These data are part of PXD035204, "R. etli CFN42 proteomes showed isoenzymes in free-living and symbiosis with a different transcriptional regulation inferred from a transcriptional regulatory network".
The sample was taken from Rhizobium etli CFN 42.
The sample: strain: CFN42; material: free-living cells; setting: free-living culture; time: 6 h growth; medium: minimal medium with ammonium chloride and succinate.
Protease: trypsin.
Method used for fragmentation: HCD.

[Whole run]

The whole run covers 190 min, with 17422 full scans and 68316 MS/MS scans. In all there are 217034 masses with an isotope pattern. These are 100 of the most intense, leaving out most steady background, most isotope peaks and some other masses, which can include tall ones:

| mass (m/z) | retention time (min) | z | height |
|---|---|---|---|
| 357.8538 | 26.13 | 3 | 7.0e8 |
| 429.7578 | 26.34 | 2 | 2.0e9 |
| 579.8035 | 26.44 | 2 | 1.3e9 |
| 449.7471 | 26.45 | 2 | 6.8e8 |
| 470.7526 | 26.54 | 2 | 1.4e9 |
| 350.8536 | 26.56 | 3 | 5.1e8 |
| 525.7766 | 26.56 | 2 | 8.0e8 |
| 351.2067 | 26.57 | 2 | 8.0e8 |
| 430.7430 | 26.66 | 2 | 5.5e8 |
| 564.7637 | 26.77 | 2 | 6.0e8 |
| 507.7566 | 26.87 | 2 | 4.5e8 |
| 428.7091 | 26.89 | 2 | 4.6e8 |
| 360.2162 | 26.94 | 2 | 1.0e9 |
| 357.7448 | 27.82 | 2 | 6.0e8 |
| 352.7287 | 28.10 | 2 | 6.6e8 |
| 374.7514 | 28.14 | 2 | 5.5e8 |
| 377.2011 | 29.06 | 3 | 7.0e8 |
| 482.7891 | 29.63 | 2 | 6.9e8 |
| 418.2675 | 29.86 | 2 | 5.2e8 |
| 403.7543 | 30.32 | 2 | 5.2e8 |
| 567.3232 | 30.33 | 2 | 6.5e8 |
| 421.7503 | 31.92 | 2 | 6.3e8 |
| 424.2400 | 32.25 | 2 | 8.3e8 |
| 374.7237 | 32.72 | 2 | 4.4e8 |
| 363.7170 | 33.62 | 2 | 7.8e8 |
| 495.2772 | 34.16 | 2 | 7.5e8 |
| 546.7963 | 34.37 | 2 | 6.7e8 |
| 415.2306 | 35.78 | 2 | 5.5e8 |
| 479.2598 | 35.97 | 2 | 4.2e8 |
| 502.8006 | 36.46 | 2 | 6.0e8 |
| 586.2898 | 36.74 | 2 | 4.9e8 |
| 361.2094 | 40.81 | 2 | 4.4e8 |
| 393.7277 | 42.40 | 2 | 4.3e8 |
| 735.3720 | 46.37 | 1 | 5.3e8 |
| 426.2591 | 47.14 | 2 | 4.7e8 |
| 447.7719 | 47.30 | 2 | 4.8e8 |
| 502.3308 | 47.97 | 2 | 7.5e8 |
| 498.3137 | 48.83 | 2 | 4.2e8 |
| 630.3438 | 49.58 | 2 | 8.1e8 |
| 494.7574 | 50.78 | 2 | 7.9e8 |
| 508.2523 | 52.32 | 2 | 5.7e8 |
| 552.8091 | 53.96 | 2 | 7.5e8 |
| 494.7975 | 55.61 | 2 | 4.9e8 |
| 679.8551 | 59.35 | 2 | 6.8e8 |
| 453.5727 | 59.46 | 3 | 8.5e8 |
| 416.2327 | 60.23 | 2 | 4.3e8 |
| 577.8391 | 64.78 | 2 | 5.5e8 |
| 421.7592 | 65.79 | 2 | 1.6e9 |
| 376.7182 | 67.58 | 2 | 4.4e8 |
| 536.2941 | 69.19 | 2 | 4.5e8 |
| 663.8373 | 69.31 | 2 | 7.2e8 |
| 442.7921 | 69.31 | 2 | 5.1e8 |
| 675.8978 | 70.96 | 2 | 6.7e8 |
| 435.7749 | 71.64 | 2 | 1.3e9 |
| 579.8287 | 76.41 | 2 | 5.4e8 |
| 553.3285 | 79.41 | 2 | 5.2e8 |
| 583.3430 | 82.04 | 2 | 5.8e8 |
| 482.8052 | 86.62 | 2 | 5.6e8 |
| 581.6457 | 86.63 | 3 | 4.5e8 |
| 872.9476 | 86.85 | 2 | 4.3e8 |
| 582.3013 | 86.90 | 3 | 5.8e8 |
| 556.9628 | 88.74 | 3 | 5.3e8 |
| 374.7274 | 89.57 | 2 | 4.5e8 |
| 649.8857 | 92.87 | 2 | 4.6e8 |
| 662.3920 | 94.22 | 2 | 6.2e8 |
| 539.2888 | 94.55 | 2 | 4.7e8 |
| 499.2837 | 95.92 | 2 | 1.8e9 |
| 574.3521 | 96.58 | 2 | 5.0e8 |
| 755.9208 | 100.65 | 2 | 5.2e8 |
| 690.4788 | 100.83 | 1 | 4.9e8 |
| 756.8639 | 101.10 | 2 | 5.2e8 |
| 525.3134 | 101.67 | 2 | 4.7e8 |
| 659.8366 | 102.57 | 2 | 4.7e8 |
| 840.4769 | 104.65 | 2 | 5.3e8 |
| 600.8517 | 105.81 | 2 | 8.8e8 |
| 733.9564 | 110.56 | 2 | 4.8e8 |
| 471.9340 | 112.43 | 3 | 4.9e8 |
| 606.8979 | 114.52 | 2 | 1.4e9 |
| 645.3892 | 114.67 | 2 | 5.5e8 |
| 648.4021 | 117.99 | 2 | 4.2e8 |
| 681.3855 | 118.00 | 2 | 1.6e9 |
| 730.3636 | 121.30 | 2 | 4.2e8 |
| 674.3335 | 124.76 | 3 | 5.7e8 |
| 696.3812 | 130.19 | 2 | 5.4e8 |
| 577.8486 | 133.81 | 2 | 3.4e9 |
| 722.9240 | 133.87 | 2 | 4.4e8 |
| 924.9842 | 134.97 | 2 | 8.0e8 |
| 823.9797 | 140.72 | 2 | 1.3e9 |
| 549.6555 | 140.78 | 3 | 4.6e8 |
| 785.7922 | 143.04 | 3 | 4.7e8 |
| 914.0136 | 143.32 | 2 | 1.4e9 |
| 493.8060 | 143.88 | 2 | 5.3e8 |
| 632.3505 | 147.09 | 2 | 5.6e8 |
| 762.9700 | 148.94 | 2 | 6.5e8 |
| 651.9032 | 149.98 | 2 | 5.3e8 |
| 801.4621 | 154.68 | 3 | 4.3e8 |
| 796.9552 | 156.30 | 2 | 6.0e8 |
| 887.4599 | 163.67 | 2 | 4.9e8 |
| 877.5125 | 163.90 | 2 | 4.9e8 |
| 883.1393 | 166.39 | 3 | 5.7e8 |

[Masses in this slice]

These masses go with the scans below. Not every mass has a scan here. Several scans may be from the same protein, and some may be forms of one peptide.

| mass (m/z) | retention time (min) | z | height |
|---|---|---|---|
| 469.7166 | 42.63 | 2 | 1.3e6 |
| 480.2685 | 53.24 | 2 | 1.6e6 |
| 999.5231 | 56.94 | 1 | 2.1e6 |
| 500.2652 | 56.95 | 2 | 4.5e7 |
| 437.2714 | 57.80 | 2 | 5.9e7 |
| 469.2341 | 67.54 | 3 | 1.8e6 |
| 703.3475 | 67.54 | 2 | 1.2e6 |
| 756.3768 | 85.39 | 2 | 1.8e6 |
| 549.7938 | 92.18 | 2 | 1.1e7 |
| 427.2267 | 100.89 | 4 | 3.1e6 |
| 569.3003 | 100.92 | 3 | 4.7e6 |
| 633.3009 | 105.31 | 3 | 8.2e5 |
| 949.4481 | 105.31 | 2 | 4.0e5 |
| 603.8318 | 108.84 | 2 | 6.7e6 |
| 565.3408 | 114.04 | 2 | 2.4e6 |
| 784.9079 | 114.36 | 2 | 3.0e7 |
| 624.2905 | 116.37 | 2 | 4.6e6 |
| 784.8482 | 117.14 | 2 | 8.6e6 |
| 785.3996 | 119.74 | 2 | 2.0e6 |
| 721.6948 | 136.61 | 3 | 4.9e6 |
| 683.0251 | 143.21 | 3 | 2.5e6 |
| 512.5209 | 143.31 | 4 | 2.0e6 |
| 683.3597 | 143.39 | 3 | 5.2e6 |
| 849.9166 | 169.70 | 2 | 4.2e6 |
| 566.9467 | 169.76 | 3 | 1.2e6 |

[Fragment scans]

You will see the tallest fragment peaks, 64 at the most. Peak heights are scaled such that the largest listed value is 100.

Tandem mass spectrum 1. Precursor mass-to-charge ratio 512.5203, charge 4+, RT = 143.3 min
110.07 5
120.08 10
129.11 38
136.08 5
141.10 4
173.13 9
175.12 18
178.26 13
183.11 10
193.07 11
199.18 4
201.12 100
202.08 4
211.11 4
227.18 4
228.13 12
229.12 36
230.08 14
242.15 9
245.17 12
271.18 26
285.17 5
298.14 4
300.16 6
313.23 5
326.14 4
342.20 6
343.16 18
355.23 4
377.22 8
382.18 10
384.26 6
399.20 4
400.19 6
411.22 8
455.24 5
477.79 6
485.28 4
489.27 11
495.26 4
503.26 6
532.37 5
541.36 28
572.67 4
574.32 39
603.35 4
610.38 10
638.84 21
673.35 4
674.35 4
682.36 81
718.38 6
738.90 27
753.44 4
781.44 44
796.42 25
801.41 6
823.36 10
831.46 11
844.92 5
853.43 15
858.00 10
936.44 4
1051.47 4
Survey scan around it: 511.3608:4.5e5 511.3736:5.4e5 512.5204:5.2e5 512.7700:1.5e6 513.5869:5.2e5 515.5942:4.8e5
Peak annotations:
mz,ion
175.12,y1 +R
541.36,y4 +PIR
271.18,y4(2+)
753.44,y6 +PD
377.22,y6(2+)
489.27,y8(2+) +SH
574.32,y10(2+) +GL
638.84,y11(2+) +E
682.36,y12(2+) +S
455.24,y12(3+)
738.90,y13(2+) +L
796.42,y14(2+) +D
853.43,y15(2+) +N
229.12,b2 +DL
342.20,b3 +L
844.92,y15-NH3(2+)
211.11,b2-H2O
201.12,a2
199.18,int(LL-CO)
202.08,int(ND-CO)
227.18,int(LL)
228.13,int(LN)
230.08,int(ND)
300.16,int(EGL)
343.16,int(LND)
110.07,immonium H
Proposed peptide: DLLNDLSEGLSHPDPIRR, 0.99

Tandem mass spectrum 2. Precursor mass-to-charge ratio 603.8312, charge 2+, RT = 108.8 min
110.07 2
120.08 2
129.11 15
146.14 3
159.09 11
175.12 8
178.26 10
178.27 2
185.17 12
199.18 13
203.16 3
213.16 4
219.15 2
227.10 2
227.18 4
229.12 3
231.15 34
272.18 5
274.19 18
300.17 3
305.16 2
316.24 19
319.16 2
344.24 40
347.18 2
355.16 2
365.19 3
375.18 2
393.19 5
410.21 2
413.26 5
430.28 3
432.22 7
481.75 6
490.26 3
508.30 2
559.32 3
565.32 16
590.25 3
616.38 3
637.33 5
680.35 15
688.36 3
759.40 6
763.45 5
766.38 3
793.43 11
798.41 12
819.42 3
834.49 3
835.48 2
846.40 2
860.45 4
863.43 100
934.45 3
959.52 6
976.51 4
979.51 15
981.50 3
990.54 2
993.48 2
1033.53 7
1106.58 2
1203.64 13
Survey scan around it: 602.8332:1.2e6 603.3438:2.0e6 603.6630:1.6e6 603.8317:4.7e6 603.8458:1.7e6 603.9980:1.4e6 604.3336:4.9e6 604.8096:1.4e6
Peak annotations:
mz,ion
175.12,y1 +R
616.38,y6
763.45,y7 +F
834.49,y8 +A
355.16,b4-H2O
120.08,immonium F
Proposed peptide: EATAAFGVTLAR, 0.30; another sequence or form, 0.70
Another precursor seems to contribute: LIWLDGPVHR/2 at m/z 603.34, with b2 227.18, b3 413.26, y4 508.30, y5 565.32, y6 680.35, y7 793.43, y8 979.51

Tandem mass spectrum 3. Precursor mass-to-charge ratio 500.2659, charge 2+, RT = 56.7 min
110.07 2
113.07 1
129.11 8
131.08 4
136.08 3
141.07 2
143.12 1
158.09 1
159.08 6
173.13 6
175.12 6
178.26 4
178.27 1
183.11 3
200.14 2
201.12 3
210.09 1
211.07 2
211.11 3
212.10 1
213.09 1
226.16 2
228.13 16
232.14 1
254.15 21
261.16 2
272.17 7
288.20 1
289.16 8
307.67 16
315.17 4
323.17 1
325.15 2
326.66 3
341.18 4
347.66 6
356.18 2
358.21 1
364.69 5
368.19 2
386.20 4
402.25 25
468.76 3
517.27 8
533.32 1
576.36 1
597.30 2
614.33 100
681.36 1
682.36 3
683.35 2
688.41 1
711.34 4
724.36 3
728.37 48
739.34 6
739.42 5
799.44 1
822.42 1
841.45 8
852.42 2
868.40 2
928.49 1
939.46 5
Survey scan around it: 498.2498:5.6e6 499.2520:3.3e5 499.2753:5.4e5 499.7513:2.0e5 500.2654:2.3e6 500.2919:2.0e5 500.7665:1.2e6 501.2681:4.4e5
Peak annotations:
mz,ion
175.12,y1 +R
232.14,y2 +G
289.16,y3 +G
402.25,y4 +I
517.27,y5 +D
614.33,y6 +P
307.67,y6(2+)
728.37,y7 +N
364.69,y7(2+)
841.45,y8 +I
928.49,y9 +S
159.08,b2 +AS
386.20,b4 +IN
158.09,y1-NH3
597.30,y6-NH3
711.34,y7-NH3
356.18,y7-NH3(2+)
141.07,b2-H2O
254.15,b3-H2O
368.19,b4-H2O
131.08,a2
358.21,a4
173.13,int(SI-CO)
183.11,int(SI-H2O)
200.14,int(IN-CO)
201.12,int(SI)
212.10,int(NP)
213.09,int(PD)
228.13,int(IN)
315.17,int(SIN)
Proposed peptide: ASINPDIGGR, 0.99

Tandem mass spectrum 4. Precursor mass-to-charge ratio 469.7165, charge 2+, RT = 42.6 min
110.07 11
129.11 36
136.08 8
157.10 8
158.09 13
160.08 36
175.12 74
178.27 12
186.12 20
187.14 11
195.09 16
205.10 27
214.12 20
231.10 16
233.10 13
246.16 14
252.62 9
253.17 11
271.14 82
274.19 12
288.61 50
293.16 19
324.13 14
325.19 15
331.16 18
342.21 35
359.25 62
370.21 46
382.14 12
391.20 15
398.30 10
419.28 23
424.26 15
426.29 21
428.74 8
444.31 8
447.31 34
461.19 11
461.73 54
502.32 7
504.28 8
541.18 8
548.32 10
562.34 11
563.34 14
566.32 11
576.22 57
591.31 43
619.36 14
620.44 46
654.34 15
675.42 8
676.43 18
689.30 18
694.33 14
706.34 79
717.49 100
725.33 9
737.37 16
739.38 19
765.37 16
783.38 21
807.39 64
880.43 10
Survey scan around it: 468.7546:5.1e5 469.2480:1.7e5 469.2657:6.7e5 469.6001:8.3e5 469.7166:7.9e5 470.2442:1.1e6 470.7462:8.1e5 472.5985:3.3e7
Peak annotations:
mz,ion
175.12,y1 +R
391.20,y3 +TD
504.28,y4 +L
591.31,y5 +S
706.34,y6 +D
807.39,y7 +T
233.10,b2 +MT
158.09,y1-NH3
205.10,a2
Proposed peptide: MTDSLTDR, 0.99
Another precursor seems to contribute: REFFGGAR/2 at m/z 470.24, with y2 246.16, y6 654.34, b6 694.33, b7 765.37, y7 783.38

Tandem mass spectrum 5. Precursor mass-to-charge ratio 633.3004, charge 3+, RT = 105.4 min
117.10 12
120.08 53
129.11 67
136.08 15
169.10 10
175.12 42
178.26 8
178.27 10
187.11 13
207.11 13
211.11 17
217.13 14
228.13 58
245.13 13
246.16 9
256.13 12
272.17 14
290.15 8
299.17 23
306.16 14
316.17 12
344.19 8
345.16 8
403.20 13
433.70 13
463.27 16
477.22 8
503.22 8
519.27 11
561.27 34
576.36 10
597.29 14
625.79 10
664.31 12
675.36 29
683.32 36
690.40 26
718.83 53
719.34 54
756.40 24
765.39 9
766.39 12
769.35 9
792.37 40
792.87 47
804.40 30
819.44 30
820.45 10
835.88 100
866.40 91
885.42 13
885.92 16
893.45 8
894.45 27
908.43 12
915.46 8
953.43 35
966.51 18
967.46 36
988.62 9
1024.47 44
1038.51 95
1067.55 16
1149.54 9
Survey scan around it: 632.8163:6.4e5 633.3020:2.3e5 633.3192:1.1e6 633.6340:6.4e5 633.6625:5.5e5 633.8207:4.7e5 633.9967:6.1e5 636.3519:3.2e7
Peak annotations:
mz,ion
175.12,y1 +R
306.16,y2 +M
664.31,y6
908.43,y8 +PF
597.29,y10(2+) +RE
683.32,y12(2+) +GD
718.83,y13(2+) +A
792.37,y14(2+) +F
835.88,y15(2+) +S
885.42,y16(2+) +V
228.13,b3 +GAV
403.20,int(PFSA)
120.08,immonium F
719.34,y13(2+) M+1
792.87,y14(2+) M+1
885.92,y16(2+) M+1
Proposed peptide: GAVSFAGDREPFSAAEMR, 0.99

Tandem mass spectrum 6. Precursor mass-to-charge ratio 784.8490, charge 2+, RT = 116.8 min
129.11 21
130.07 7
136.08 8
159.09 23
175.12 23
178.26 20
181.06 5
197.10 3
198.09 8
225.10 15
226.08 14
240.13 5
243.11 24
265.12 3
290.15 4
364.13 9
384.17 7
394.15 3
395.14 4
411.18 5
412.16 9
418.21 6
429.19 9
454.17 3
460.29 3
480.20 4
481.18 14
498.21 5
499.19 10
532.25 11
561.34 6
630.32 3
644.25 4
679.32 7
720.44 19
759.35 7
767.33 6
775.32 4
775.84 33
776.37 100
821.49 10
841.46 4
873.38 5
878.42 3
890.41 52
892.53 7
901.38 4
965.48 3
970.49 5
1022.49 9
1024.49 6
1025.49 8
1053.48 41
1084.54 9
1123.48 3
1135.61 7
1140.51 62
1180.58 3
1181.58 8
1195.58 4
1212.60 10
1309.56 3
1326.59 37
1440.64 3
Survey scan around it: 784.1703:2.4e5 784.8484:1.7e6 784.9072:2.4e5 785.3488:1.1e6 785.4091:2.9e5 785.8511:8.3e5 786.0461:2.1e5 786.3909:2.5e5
Peak annotations:
mz,ion
175.12,y1 +R
290.15,y2 +D
418.21,y3 +Q
532.25,y4 +N
679.32,y5 +F
776.37,y6 +P
890.41,y7 +N
1053.48,y8 +Y
1140.51,y9 +S
1326.59,y10 +W
1440.64,y11 +N
243.11,b2 +QN
429.19,b3 +W
759.35,y6-NH3
873.38,y7-NH3
1123.48,y9-NH3
1309.56,y10-NH3
225.10,b2-H2O
226.08,b2-NH3
411.18,b3-H2O
412.16,b3-NH3
498.21,b4-H2O
499.19,b4-NH3
775.32,b6-H2O
775.84,p-H2O(2+)
136.08,immonium Y
159.09,immonium W
Proposed peptide: QNWSYNPFNQDR, 0.99

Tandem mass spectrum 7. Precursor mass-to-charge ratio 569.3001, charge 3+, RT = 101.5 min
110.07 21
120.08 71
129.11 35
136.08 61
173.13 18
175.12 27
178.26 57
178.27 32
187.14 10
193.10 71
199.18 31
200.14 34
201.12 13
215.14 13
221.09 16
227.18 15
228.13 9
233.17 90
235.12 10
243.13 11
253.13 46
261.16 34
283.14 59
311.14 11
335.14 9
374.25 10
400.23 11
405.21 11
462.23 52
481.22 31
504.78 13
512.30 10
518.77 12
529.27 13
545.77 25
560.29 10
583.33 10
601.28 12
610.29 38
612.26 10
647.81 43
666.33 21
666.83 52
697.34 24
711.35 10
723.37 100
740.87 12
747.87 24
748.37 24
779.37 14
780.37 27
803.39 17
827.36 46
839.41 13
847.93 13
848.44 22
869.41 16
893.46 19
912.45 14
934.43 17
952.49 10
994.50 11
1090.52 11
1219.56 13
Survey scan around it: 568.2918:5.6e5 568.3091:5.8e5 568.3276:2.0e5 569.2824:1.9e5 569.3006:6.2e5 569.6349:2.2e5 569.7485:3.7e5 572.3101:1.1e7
Peak annotations:
mz,ion
175.12,y1 +R
400.23,y3 +QP
529.27,y4 +E
666.33,y5 +H
803.39,y6 +H
934.43,y7 +M
1090.52,y9 +GV
545.77,y9(2+)
1219.56,y10 +E
610.29,y10(2+)
666.83,y11(2+) +I
723.37,y12(2+) +L
261.16,b2 +FI
374.25,b3 +L
601.28,y10-H2O(2+)
233.17,a2
110.07,immonium H
120.08,immonium F
Proposed peptide: FILIEGVMHHEQPR, 0.99

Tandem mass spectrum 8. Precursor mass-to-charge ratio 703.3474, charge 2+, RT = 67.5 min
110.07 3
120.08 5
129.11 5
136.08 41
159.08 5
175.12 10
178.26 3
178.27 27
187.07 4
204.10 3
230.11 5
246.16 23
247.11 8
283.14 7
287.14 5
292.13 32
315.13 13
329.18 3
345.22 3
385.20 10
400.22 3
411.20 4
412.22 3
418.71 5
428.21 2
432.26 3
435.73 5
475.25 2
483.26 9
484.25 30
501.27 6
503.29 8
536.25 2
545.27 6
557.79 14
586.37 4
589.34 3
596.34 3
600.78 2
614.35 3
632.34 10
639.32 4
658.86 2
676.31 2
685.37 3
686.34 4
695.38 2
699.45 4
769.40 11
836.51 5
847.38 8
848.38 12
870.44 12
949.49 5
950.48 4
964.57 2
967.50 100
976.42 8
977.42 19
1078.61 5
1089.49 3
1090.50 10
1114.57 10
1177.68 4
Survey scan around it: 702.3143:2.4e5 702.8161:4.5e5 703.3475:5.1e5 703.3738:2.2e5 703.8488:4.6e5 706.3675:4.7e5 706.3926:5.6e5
Peak annotations:
mz,ion
175.12,y1 +R
345.22,y3 +GL
432.26,y4 +S
503.29,y5 +A
632.34,y6 +E
769.40,y7 +H
385.20,y7(2+)
870.44,y8 +T
435.73,y8(2+)
967.50,y9 +P
484.25,y9(2+)
1114.57,y10 +F
557.79,y10(2+)
639.32,y11(2+) +Y
292.13,b3 +GAY
536.25,b5 +FP
949.49,y9-H2O
475.25,y9-H2O(2+)
159.08,int(AS)
110.07,immonium H
120.08,immonium F
136.08,immonium Y
Proposed peptide: GAYFPTHEASGLR, 0.99
Another precursor seems to contribute: TQVNQHLQIGIR/2 at m/z 703.90, with b2 230.11, b3 329.18, y5 586.37, y6 699.45, y7 836.51, y8 964.57, y9 1078.61, y10 1177.68

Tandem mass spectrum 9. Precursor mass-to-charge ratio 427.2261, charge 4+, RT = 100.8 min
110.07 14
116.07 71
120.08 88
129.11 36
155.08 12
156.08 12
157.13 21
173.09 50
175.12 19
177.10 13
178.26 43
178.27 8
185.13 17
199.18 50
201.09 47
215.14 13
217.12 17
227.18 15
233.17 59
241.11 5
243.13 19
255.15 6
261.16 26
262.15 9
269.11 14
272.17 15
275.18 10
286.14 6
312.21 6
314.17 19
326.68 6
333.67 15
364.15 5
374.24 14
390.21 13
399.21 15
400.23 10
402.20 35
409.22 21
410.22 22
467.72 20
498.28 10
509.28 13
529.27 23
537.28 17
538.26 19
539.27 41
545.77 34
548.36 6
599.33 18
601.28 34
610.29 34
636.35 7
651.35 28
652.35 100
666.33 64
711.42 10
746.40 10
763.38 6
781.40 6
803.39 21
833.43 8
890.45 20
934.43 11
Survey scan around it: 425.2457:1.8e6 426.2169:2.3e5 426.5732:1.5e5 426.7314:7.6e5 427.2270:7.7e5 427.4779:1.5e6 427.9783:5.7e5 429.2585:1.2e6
The same neutral mass as scan 7, at another charge. The peaks in common include that scan's y1, y3, y4, y5, y6, y7, y9(2+) and y10(2+).
Peak annotations:
mz,ion
175.12,y1 +R
272.17,y2 +P
400.23,y3 +Q
529.27,y4 +E
666.33,y5 +H
333.67,y5(2+)
803.39,y6 +H
402.20,y6(2+)
934.43,y7 +M
467.72,y7(2+)
545.77,y9(2+) +GV
610.29,y10(2+) +E
261.16,b2 +FI
374.24,b3 +L
255.15,y2-NH3
601.28,y10-H2O(2+)
233.17,a2
286.14,int(EGV)
110.07,immonium H
120.08,immonium F
Proposed peptide: FILIEGVMHHEQPR, 0.99
Another precursor seems to contribute: LAGFGSFTVSHR/3 at m/z 426.89, with b2 185.13, y3 399.21, y4 498.28, y5 599.33, y6 746.40, y7 833.43, y8 890.45

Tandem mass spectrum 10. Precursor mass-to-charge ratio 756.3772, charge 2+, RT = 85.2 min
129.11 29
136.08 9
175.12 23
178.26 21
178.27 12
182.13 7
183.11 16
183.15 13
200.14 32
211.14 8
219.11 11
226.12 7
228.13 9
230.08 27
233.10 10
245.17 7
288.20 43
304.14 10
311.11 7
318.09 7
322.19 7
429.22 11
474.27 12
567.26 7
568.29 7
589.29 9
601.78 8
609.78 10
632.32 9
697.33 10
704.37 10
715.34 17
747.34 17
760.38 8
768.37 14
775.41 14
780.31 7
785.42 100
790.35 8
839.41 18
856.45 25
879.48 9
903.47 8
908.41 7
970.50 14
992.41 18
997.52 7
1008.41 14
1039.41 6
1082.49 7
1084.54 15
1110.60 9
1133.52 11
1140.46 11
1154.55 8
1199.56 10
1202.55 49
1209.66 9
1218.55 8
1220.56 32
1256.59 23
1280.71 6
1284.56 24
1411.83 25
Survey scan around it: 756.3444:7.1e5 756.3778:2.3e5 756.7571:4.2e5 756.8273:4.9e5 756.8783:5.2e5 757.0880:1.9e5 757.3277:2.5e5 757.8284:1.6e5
Peak annotations:
mz,ion
175.12,y1 +R
288.20,y2 +I
474.27,y4 +AD
589.29,y5 +D
785.42,y7 +PV
856.45,y8 +A
970.50,y9 +N
1084.54,y10 +N
1199.56,y11 +D
1256.59,y12 +G
Proposed peptide: AALGDNNAPVDADIR, 0.99
Another precursor seems to contribute: QVSDDQAAEM[Oxidation]VFR/2 at m/z 756.34, with b2 228.13, y2 322.19, y4 568.29, y5 697.33, y6 768.37, y7 839.41, y9 1082.49, y11 1284.56

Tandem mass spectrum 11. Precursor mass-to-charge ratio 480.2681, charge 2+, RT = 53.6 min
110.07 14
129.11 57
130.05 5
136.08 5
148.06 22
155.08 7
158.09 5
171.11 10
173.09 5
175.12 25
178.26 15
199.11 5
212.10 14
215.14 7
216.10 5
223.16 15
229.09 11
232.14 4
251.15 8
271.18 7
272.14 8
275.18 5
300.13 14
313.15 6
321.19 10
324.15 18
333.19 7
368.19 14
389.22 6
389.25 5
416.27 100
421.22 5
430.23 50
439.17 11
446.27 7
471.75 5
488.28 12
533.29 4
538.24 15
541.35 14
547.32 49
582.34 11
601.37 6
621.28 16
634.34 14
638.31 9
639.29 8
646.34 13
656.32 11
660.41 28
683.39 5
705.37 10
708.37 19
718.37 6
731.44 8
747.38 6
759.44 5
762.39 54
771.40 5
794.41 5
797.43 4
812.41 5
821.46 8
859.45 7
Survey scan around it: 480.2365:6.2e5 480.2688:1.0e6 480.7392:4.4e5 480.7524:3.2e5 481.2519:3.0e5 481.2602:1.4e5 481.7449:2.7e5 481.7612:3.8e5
Peak annotations:
mz,ion
175.12,y1 +R
333.19,y3 +SA
446.27,y4 +L
547.32,y5 +T
660.41,y6 +I
731.44,y7 +A
229.09,b3 +GGN
300.13,b4 +A
158.09,y1-NH3
272.14,a4
Proposed peptide: GGNAITLSAR, 0.99

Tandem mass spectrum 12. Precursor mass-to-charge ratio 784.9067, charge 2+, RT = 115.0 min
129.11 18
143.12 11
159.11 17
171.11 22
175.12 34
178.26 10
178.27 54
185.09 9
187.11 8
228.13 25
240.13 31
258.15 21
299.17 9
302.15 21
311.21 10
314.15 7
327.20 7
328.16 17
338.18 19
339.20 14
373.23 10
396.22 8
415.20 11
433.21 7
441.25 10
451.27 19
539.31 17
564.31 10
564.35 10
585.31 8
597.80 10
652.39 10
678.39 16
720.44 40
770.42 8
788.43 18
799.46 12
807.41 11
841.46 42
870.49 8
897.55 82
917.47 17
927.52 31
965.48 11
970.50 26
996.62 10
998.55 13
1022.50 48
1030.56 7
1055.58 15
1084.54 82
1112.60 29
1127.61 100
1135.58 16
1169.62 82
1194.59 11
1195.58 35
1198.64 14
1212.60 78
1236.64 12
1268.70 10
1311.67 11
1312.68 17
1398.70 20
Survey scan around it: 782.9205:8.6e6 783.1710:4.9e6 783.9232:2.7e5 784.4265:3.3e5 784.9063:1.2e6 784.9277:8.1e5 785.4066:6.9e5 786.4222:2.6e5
Peak annotations:
mz,ion
175.12,y1 +R
338.18,y2 +Y
451.27,y3 +L
564.35,y4 +L
678.39,y5 +N
841.46,y6 +Y
970.50,y7 +E
1084.54,y8 +N
1212.60,y9 +Q
1311.67,y10 +V
1398.70,y11 +S
171.11,b2 +VA
258.15,b3 +S
1194.59,y9-H2O
1195.58,y9-NH3
597.80,y9-H2O(2+)
240.13,b3-H2O
339.20,b4-H2O
143.12,a2
1312.68,y10 M+1
Proposed peptide: VASVQNEYNLLYR, 0.99

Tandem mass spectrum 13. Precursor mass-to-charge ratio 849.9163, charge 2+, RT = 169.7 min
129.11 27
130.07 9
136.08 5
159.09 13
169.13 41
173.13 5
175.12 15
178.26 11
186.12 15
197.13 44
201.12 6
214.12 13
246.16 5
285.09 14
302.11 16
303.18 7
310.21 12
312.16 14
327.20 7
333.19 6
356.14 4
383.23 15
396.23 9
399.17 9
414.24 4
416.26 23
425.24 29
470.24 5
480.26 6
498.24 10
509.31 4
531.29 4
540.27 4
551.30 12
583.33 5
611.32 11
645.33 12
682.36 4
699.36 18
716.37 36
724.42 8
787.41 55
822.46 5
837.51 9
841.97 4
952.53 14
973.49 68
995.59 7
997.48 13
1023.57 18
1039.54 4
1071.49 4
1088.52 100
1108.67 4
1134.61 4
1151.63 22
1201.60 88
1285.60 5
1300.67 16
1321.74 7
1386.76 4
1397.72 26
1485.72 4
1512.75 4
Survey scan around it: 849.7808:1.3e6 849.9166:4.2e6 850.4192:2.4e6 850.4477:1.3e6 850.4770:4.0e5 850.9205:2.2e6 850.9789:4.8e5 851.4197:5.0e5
Peak annotations:
mz,ion
175.12,y1 +R
246.16,y2 +A
303.18,y3 +G
416.26,y4 +L
531.29,y5 +D
645.33,y6 +N
716.37,y7 +A
787.41,y8 +A
973.49,y9 +W
1088.52,y10 +D
1201.60,y11 +I
1300.67,y12 +V
1397.72,y13 +P
699.36,y13(2+)
1512.75,y14 +D
302.11,b2 +WD
399.17,b3 +P
498.24,b4 +V
611.32,b5 +I
1071.49,y10-NH3
470.24,a4
583.33,a5
169.13,int(PV-CO)
197.13,int(PV)
310.21,int(PVI)
312.16,int(DPV)
425.24,int(DPVI)
682.36,int(PVIDWA)
159.09,immonium W
Proposed peptide: WDPVIDWAANDLGAR, 0.99

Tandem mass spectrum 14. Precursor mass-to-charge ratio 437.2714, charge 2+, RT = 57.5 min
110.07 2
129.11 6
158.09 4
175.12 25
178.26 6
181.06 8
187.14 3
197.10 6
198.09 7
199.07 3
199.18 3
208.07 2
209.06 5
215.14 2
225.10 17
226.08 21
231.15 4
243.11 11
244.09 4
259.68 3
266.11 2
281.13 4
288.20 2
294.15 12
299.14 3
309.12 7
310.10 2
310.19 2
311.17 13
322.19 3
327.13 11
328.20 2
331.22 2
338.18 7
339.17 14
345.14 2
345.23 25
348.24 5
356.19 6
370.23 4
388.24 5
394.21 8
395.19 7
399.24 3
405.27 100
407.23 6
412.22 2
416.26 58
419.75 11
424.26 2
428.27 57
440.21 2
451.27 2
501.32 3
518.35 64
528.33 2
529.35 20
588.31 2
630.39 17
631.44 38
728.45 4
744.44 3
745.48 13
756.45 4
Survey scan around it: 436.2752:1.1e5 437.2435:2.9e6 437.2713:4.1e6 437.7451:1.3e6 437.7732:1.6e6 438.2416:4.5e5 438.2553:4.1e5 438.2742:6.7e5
Peak annotations: nothing assigned
Proposed peptide: no confident match
Seems to contain ions of: ENTLAGLR/2 at m/z 437.24, with y1 175.12, b2 244.09, y2 288.20, b3 345.14, y3 345.23, y4 416.26, y5 529.35, y6 630.39, y7 744.44

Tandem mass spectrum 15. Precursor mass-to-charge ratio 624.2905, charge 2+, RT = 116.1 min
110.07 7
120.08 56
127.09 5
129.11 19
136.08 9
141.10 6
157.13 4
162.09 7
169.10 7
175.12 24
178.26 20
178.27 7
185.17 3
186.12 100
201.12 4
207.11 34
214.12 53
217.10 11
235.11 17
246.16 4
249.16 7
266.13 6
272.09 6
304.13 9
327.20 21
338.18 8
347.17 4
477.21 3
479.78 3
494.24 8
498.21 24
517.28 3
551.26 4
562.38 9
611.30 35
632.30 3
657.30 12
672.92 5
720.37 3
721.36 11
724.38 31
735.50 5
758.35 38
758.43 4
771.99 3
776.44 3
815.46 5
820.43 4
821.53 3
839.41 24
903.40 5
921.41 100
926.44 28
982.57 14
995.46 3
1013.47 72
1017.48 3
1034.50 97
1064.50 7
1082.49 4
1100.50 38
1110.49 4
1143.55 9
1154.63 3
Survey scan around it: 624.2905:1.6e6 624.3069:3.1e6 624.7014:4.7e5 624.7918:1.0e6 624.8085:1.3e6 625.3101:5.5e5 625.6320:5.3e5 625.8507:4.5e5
Peak annotations:
mz,ion
175.12,y1 +R
338.18,y2 +Y
498.21,y3 +C[Carbamidomethyl]
611.30,y4 +L
724.38,y5 +L
839.41,y6 +D
926.44,y7 +S
1013.47,y8 +S
1100.50,y9 +S
235.11,b2 +FS
995.46,y8-H2O
1082.49,y9-H2O
217.10,b2-H2O
304.13,b3-H2O
207.11,a2
120.08,immonium F
136.08,immonium Y
Proposed peptide: FSSSDLLC[Carbamidomethyl]YR, 0.99
Another precursor seems to contribute: NVIYTYFGDR/2 at m/z 624.31, with b2 214.12, b3 327.20, y3 347.17, y4 494.24, y5 657.30, y6 758.35, y7 921.41, y8 1034.50

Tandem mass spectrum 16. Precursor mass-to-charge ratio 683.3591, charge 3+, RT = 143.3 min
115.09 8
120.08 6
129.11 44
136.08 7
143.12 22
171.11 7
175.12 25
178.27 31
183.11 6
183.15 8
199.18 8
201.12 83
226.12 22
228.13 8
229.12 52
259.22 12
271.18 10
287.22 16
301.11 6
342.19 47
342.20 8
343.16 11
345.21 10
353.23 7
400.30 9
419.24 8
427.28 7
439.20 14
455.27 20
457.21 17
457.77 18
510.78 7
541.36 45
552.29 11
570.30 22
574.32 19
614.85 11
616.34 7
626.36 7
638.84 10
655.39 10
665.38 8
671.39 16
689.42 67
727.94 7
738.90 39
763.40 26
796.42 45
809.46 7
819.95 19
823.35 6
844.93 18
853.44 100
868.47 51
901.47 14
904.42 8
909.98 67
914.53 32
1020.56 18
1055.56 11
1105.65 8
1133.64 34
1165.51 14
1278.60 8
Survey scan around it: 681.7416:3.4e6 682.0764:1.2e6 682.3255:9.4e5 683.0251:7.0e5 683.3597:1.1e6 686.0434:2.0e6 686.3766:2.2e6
Peak annotations:
mz,ion
175.12,y1 +R
541.36,y4 +PIR
271.18,y4(2+)
574.32,y10(2+)
638.84,y11(2+) +E
738.90,y13(2+) +LS
796.42,y14(2+) +D
853.44,y15(2+) +N
909.98,y16(2+) +L
229.12,b2 +DL
342.20,b3 +L
427.28,y3-NH3
844.93,y15-NH3(2+)
901.47,y16-NH3(2+)
201.12,a2
143.12,int(GL-CO)
171.11,int(GL)
228.13,int(LN)
343.16,int(LND)
Proposed peptide: DLLNDLSEGLSHPDPIRR selected as M+1, 0.90

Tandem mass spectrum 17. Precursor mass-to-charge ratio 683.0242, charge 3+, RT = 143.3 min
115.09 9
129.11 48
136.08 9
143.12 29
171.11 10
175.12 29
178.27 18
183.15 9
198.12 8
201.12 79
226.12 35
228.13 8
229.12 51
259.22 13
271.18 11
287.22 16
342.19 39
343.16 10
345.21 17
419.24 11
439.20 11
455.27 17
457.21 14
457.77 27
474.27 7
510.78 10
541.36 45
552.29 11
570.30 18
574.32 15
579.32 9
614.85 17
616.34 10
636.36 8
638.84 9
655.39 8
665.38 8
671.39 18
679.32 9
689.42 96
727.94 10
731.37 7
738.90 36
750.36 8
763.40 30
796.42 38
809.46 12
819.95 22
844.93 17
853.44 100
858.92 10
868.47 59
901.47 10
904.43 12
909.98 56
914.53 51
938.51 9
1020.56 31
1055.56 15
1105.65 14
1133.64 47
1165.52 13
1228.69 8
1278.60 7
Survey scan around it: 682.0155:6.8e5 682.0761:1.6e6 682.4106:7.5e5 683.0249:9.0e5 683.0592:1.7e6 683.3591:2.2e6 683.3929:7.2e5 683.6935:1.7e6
The same neutral mass as scan 1, in a different charge state and at about the same time. The peaks in common include scan 1's y1, y4, y4(2+), y10(2+), y11(2+), y13(2+), y14(2+) and y15(2+).
Peak annotations:
mz,ion
175.12,y1 +R
541.36,y4 +PIR
271.18,y4(2+)
574.32,y10(2+)
638.84,y11(2+) +E
738.90,y13(2+) +LS
796.42,y14(2+) +D
853.44,y15(2+) +N
909.98,y16(2+) +L
229.12,b2 +DL
858.92,b16(2+)
844.93,y15-NH3(2+)
901.47,y16-NH3(2+)
201.12,a2
343.16,int(LND)
Proposed peptide: DLLNDLSEGLSHPDPIRR, 0.99

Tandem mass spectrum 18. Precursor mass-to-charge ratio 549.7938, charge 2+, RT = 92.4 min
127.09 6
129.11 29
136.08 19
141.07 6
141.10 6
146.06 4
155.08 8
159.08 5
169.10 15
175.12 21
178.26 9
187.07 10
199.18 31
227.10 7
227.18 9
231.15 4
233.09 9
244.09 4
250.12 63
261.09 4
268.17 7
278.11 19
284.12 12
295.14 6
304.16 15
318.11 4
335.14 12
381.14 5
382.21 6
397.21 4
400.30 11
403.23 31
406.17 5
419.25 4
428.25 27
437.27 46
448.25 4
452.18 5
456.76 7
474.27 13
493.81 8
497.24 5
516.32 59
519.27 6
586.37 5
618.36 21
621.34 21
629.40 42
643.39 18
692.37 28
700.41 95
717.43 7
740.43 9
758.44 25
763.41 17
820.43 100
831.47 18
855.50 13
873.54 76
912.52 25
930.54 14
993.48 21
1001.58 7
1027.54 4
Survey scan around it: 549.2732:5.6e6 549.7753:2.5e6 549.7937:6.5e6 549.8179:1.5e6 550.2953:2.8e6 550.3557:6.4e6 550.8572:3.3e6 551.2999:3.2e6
Peak annotations:
mz,ion
175.12,y1 +R
304.16,y2 +E
403.23,y3 +V
516.32,y4 +L
629.40,y5 +L
758.44,y6 +E
855.50,y7 +P
428.25,y7(2+)
912.52,y8 +G
456.76,y8(2+)
1027.54,y9 +D
187.07,b2 +AD
244.09,b3 +G
740.43,y6-H2O
419.25,y7-H2O(2+)
452.18,b5-H2O
159.08,a2
284.12,int(GPE)
397.21,int(GPEL)
Proposed peptide: ADGPELLVER, 0.99

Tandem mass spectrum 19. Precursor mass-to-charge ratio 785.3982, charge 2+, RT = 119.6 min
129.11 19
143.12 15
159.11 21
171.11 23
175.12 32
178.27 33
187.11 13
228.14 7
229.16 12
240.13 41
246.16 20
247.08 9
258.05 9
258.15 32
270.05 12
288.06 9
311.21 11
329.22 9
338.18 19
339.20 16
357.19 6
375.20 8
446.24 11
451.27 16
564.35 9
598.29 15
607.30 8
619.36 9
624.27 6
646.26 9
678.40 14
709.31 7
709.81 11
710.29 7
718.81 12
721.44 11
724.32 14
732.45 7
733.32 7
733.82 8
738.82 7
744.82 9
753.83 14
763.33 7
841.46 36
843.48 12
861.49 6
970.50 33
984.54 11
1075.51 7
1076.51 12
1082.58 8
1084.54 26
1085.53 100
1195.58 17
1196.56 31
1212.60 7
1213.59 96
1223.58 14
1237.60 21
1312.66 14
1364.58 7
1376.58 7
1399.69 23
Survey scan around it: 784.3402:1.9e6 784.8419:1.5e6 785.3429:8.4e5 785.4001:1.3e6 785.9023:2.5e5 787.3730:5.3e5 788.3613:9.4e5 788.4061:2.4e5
Against scan 12, this peptide measures about 0.98 Da heavier. The peaks in common include that scan's b3, y1, y2, y3, y4, y5, y6 and y7. Moved by the same mass: scan 12's y8 to 1085.53, y9 to 1213.59, y10 to 1312.66, y11 to 1399.69.
Peak annotations:
mz,ion
175.12,y1 +R
338.18,y2 +Y
451.27,y3 +L
564.35,y4 +L
678.40,y5 +N
841.46,y6 +Y
970.50,y7 +E
1085.53,y8 +N[Deamidated]
1213.59,y9 +Q
607.30,y9(2+)
1312.66,y10 +V
1399.69,y11 +S
171.11,b2 +VA
258.15,b3 +S
1195.58,y9-H2O
1196.56,y9-NH3
598.29,y9-H2O(2+)
240.13,b3-H2O
339.20,b4-H2O
143.12,a2
159.11,int(SV-CO)
187.11,int(SV)
228.14,int(VQ)
Proposed peptide: VASVQN[Deamidated]EYNLLYR, 0.80; VASVQ[Deamidated]NEYNLLYR, 0.15
Too few site-determining ions to place the modification firmly.

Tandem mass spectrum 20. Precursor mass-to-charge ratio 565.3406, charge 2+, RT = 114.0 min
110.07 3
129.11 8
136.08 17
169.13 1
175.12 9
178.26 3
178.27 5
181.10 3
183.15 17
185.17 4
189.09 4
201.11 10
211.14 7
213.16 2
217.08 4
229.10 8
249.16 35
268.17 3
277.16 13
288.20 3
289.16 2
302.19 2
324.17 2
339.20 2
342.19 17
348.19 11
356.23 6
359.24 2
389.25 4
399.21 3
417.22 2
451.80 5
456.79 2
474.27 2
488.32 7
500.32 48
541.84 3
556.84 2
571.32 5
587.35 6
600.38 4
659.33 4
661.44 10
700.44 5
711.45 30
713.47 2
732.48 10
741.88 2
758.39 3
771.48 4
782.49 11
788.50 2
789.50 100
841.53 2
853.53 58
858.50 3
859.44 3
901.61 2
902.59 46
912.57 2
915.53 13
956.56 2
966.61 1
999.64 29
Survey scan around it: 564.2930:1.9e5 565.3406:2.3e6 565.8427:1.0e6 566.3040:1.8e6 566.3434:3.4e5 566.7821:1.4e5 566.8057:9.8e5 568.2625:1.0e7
Peak annotations:
mz,ion
175.12,y1 +R
288.20,y2 +I
711.45,y6
356.23,y6(2+)
782.49,y7 +A
853.53,y8 +A
966.61,y9 +I
277.16,b2 +YI
348.19,b3 +A
249.16,a2
268.17,int(APV)
339.20,int(AAPV)
136.08,immonium Y
Proposed peptide: YIAAPVNIIR, 0.99
Another precursor seems to contribute: SEGSAILDAIR/2 at m/z 566.30, with b2 217.08, y3 359.24, y4 474.27, y5 587.35, y6 700.44, y7 771.48, y8 858.50, y9 915.53

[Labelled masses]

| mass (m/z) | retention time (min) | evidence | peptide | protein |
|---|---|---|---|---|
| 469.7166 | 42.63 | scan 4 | MTDSLTDR | Probable transcriptional regulator protein, LuxR family (Q2KBW8) |
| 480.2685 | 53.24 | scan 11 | GGNAITLSAR | nrtCch |
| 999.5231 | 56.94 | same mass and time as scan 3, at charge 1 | ASINPDIGGR | Oxidoreductase protein (Q2KA92) |
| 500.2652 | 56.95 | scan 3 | ASINPDIGGR | Oxidoreductase protein (Q2KA92) |
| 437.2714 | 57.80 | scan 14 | no label | - |
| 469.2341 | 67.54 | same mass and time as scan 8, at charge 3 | GAYFPTHEASGLR | Probable transcriptional regulator protein, LuxR family (Q2KBW8) |
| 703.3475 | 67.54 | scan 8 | GAYFPTHEASGLR | Probable transcriptional regulator protein, LuxR family (Q2KBW8) |
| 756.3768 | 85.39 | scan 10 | AALGDNNAPVDADIR | nrtCch |
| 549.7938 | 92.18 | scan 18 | ADGPELLVER | Hypothetical conserved protein (Q2K822) |
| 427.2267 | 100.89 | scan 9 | FILIEGVMHHEQPR | Hypothetical conserved protein (Q2K822) |
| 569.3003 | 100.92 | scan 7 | FILIEGVMHHEQPR | Hypothetical conserved protein (Q2K822) |
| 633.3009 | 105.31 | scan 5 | GAVSFAGDREPFSAAEMR | Probable transcriptional regulator protein, LuxR family (Q2KBW8) |
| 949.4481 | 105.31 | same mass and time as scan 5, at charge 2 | GAVSFAGDREPFSAAEMR | Probable transcriptional regulator protein, LuxR family (Q2KBW8) |
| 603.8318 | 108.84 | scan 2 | EATAAFGVTLAR (only a guess) | Hypothetical conserved protein (Q2K822), if the peptide is right |
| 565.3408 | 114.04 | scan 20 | YIAAPVNIIR | nrtCch |
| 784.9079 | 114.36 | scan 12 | VASVQNEYNLLYR | Oxidoreductase protein (Q2KA92) |
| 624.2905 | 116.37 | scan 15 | FSSSDLLC[Carbamidomethyl]YR | Hypothetical conserved protein (Q2K822) |
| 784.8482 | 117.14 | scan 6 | QNWSYNPFNQDR | Oxidoreductase protein (Q2KA92) |
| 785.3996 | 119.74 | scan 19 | VASVQN[Deamidated]EYNLLYR (site uncertain) | Oxidoreductase protein (Q2KA92) |
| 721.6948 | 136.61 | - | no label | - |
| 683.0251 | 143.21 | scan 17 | DLLNDLSEGLSHPDPIRR | Hypothetical conserved protein (Q2K822) |
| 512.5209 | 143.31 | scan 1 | DLLNDLSEGLSHPDPIRR | Hypothetical conserved protein (Q2K822) |
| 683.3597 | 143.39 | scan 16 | DLLNDLSEGLSHPDPIRR selected as M+1 | Hypothetical conserved protein (Q2K822) |
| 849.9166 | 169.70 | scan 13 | WDPVIDWAANDLGAR | Hypothetical conserved protein (Q2K822) |
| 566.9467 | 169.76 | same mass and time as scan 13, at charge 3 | WDPVIDWAANDLGAR | Hypothetical conserved protein (Q2K822) |

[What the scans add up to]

- Scans 1, 7, 9, 13, 15, 16, 17 and 18: 5 peptides of Hypothetical conserved protein (RHE_CH02234, Q2K822). These scans cover residues 3-20, 117-136 and 141-169 of its 261 residues. Scan 2 may belong here too.
- Scans 3, 6, 12 and 19: 3 peptides of Oxidoreductase protein (RHE_CH01441, Q2KA92). These scans cover residues 141-152, 203-215 and 258-267 of its 347 residues.
- Scans 4, 5 and 8: 3 peptides of Probable transcriptional regulator protein, LuxR family (RHE_CH00857, Q2KBW8). These scans cover residues 130-160 and 183-190 of its 248 residues.
- Scans 10, 11 and 20: 3 peptides of Nitrate ABC transporter, ATP-binding protein (nrtCch, Q2K9A7). These scans cover residues 106-115, 286-295 and 366-380 of its 423 residues.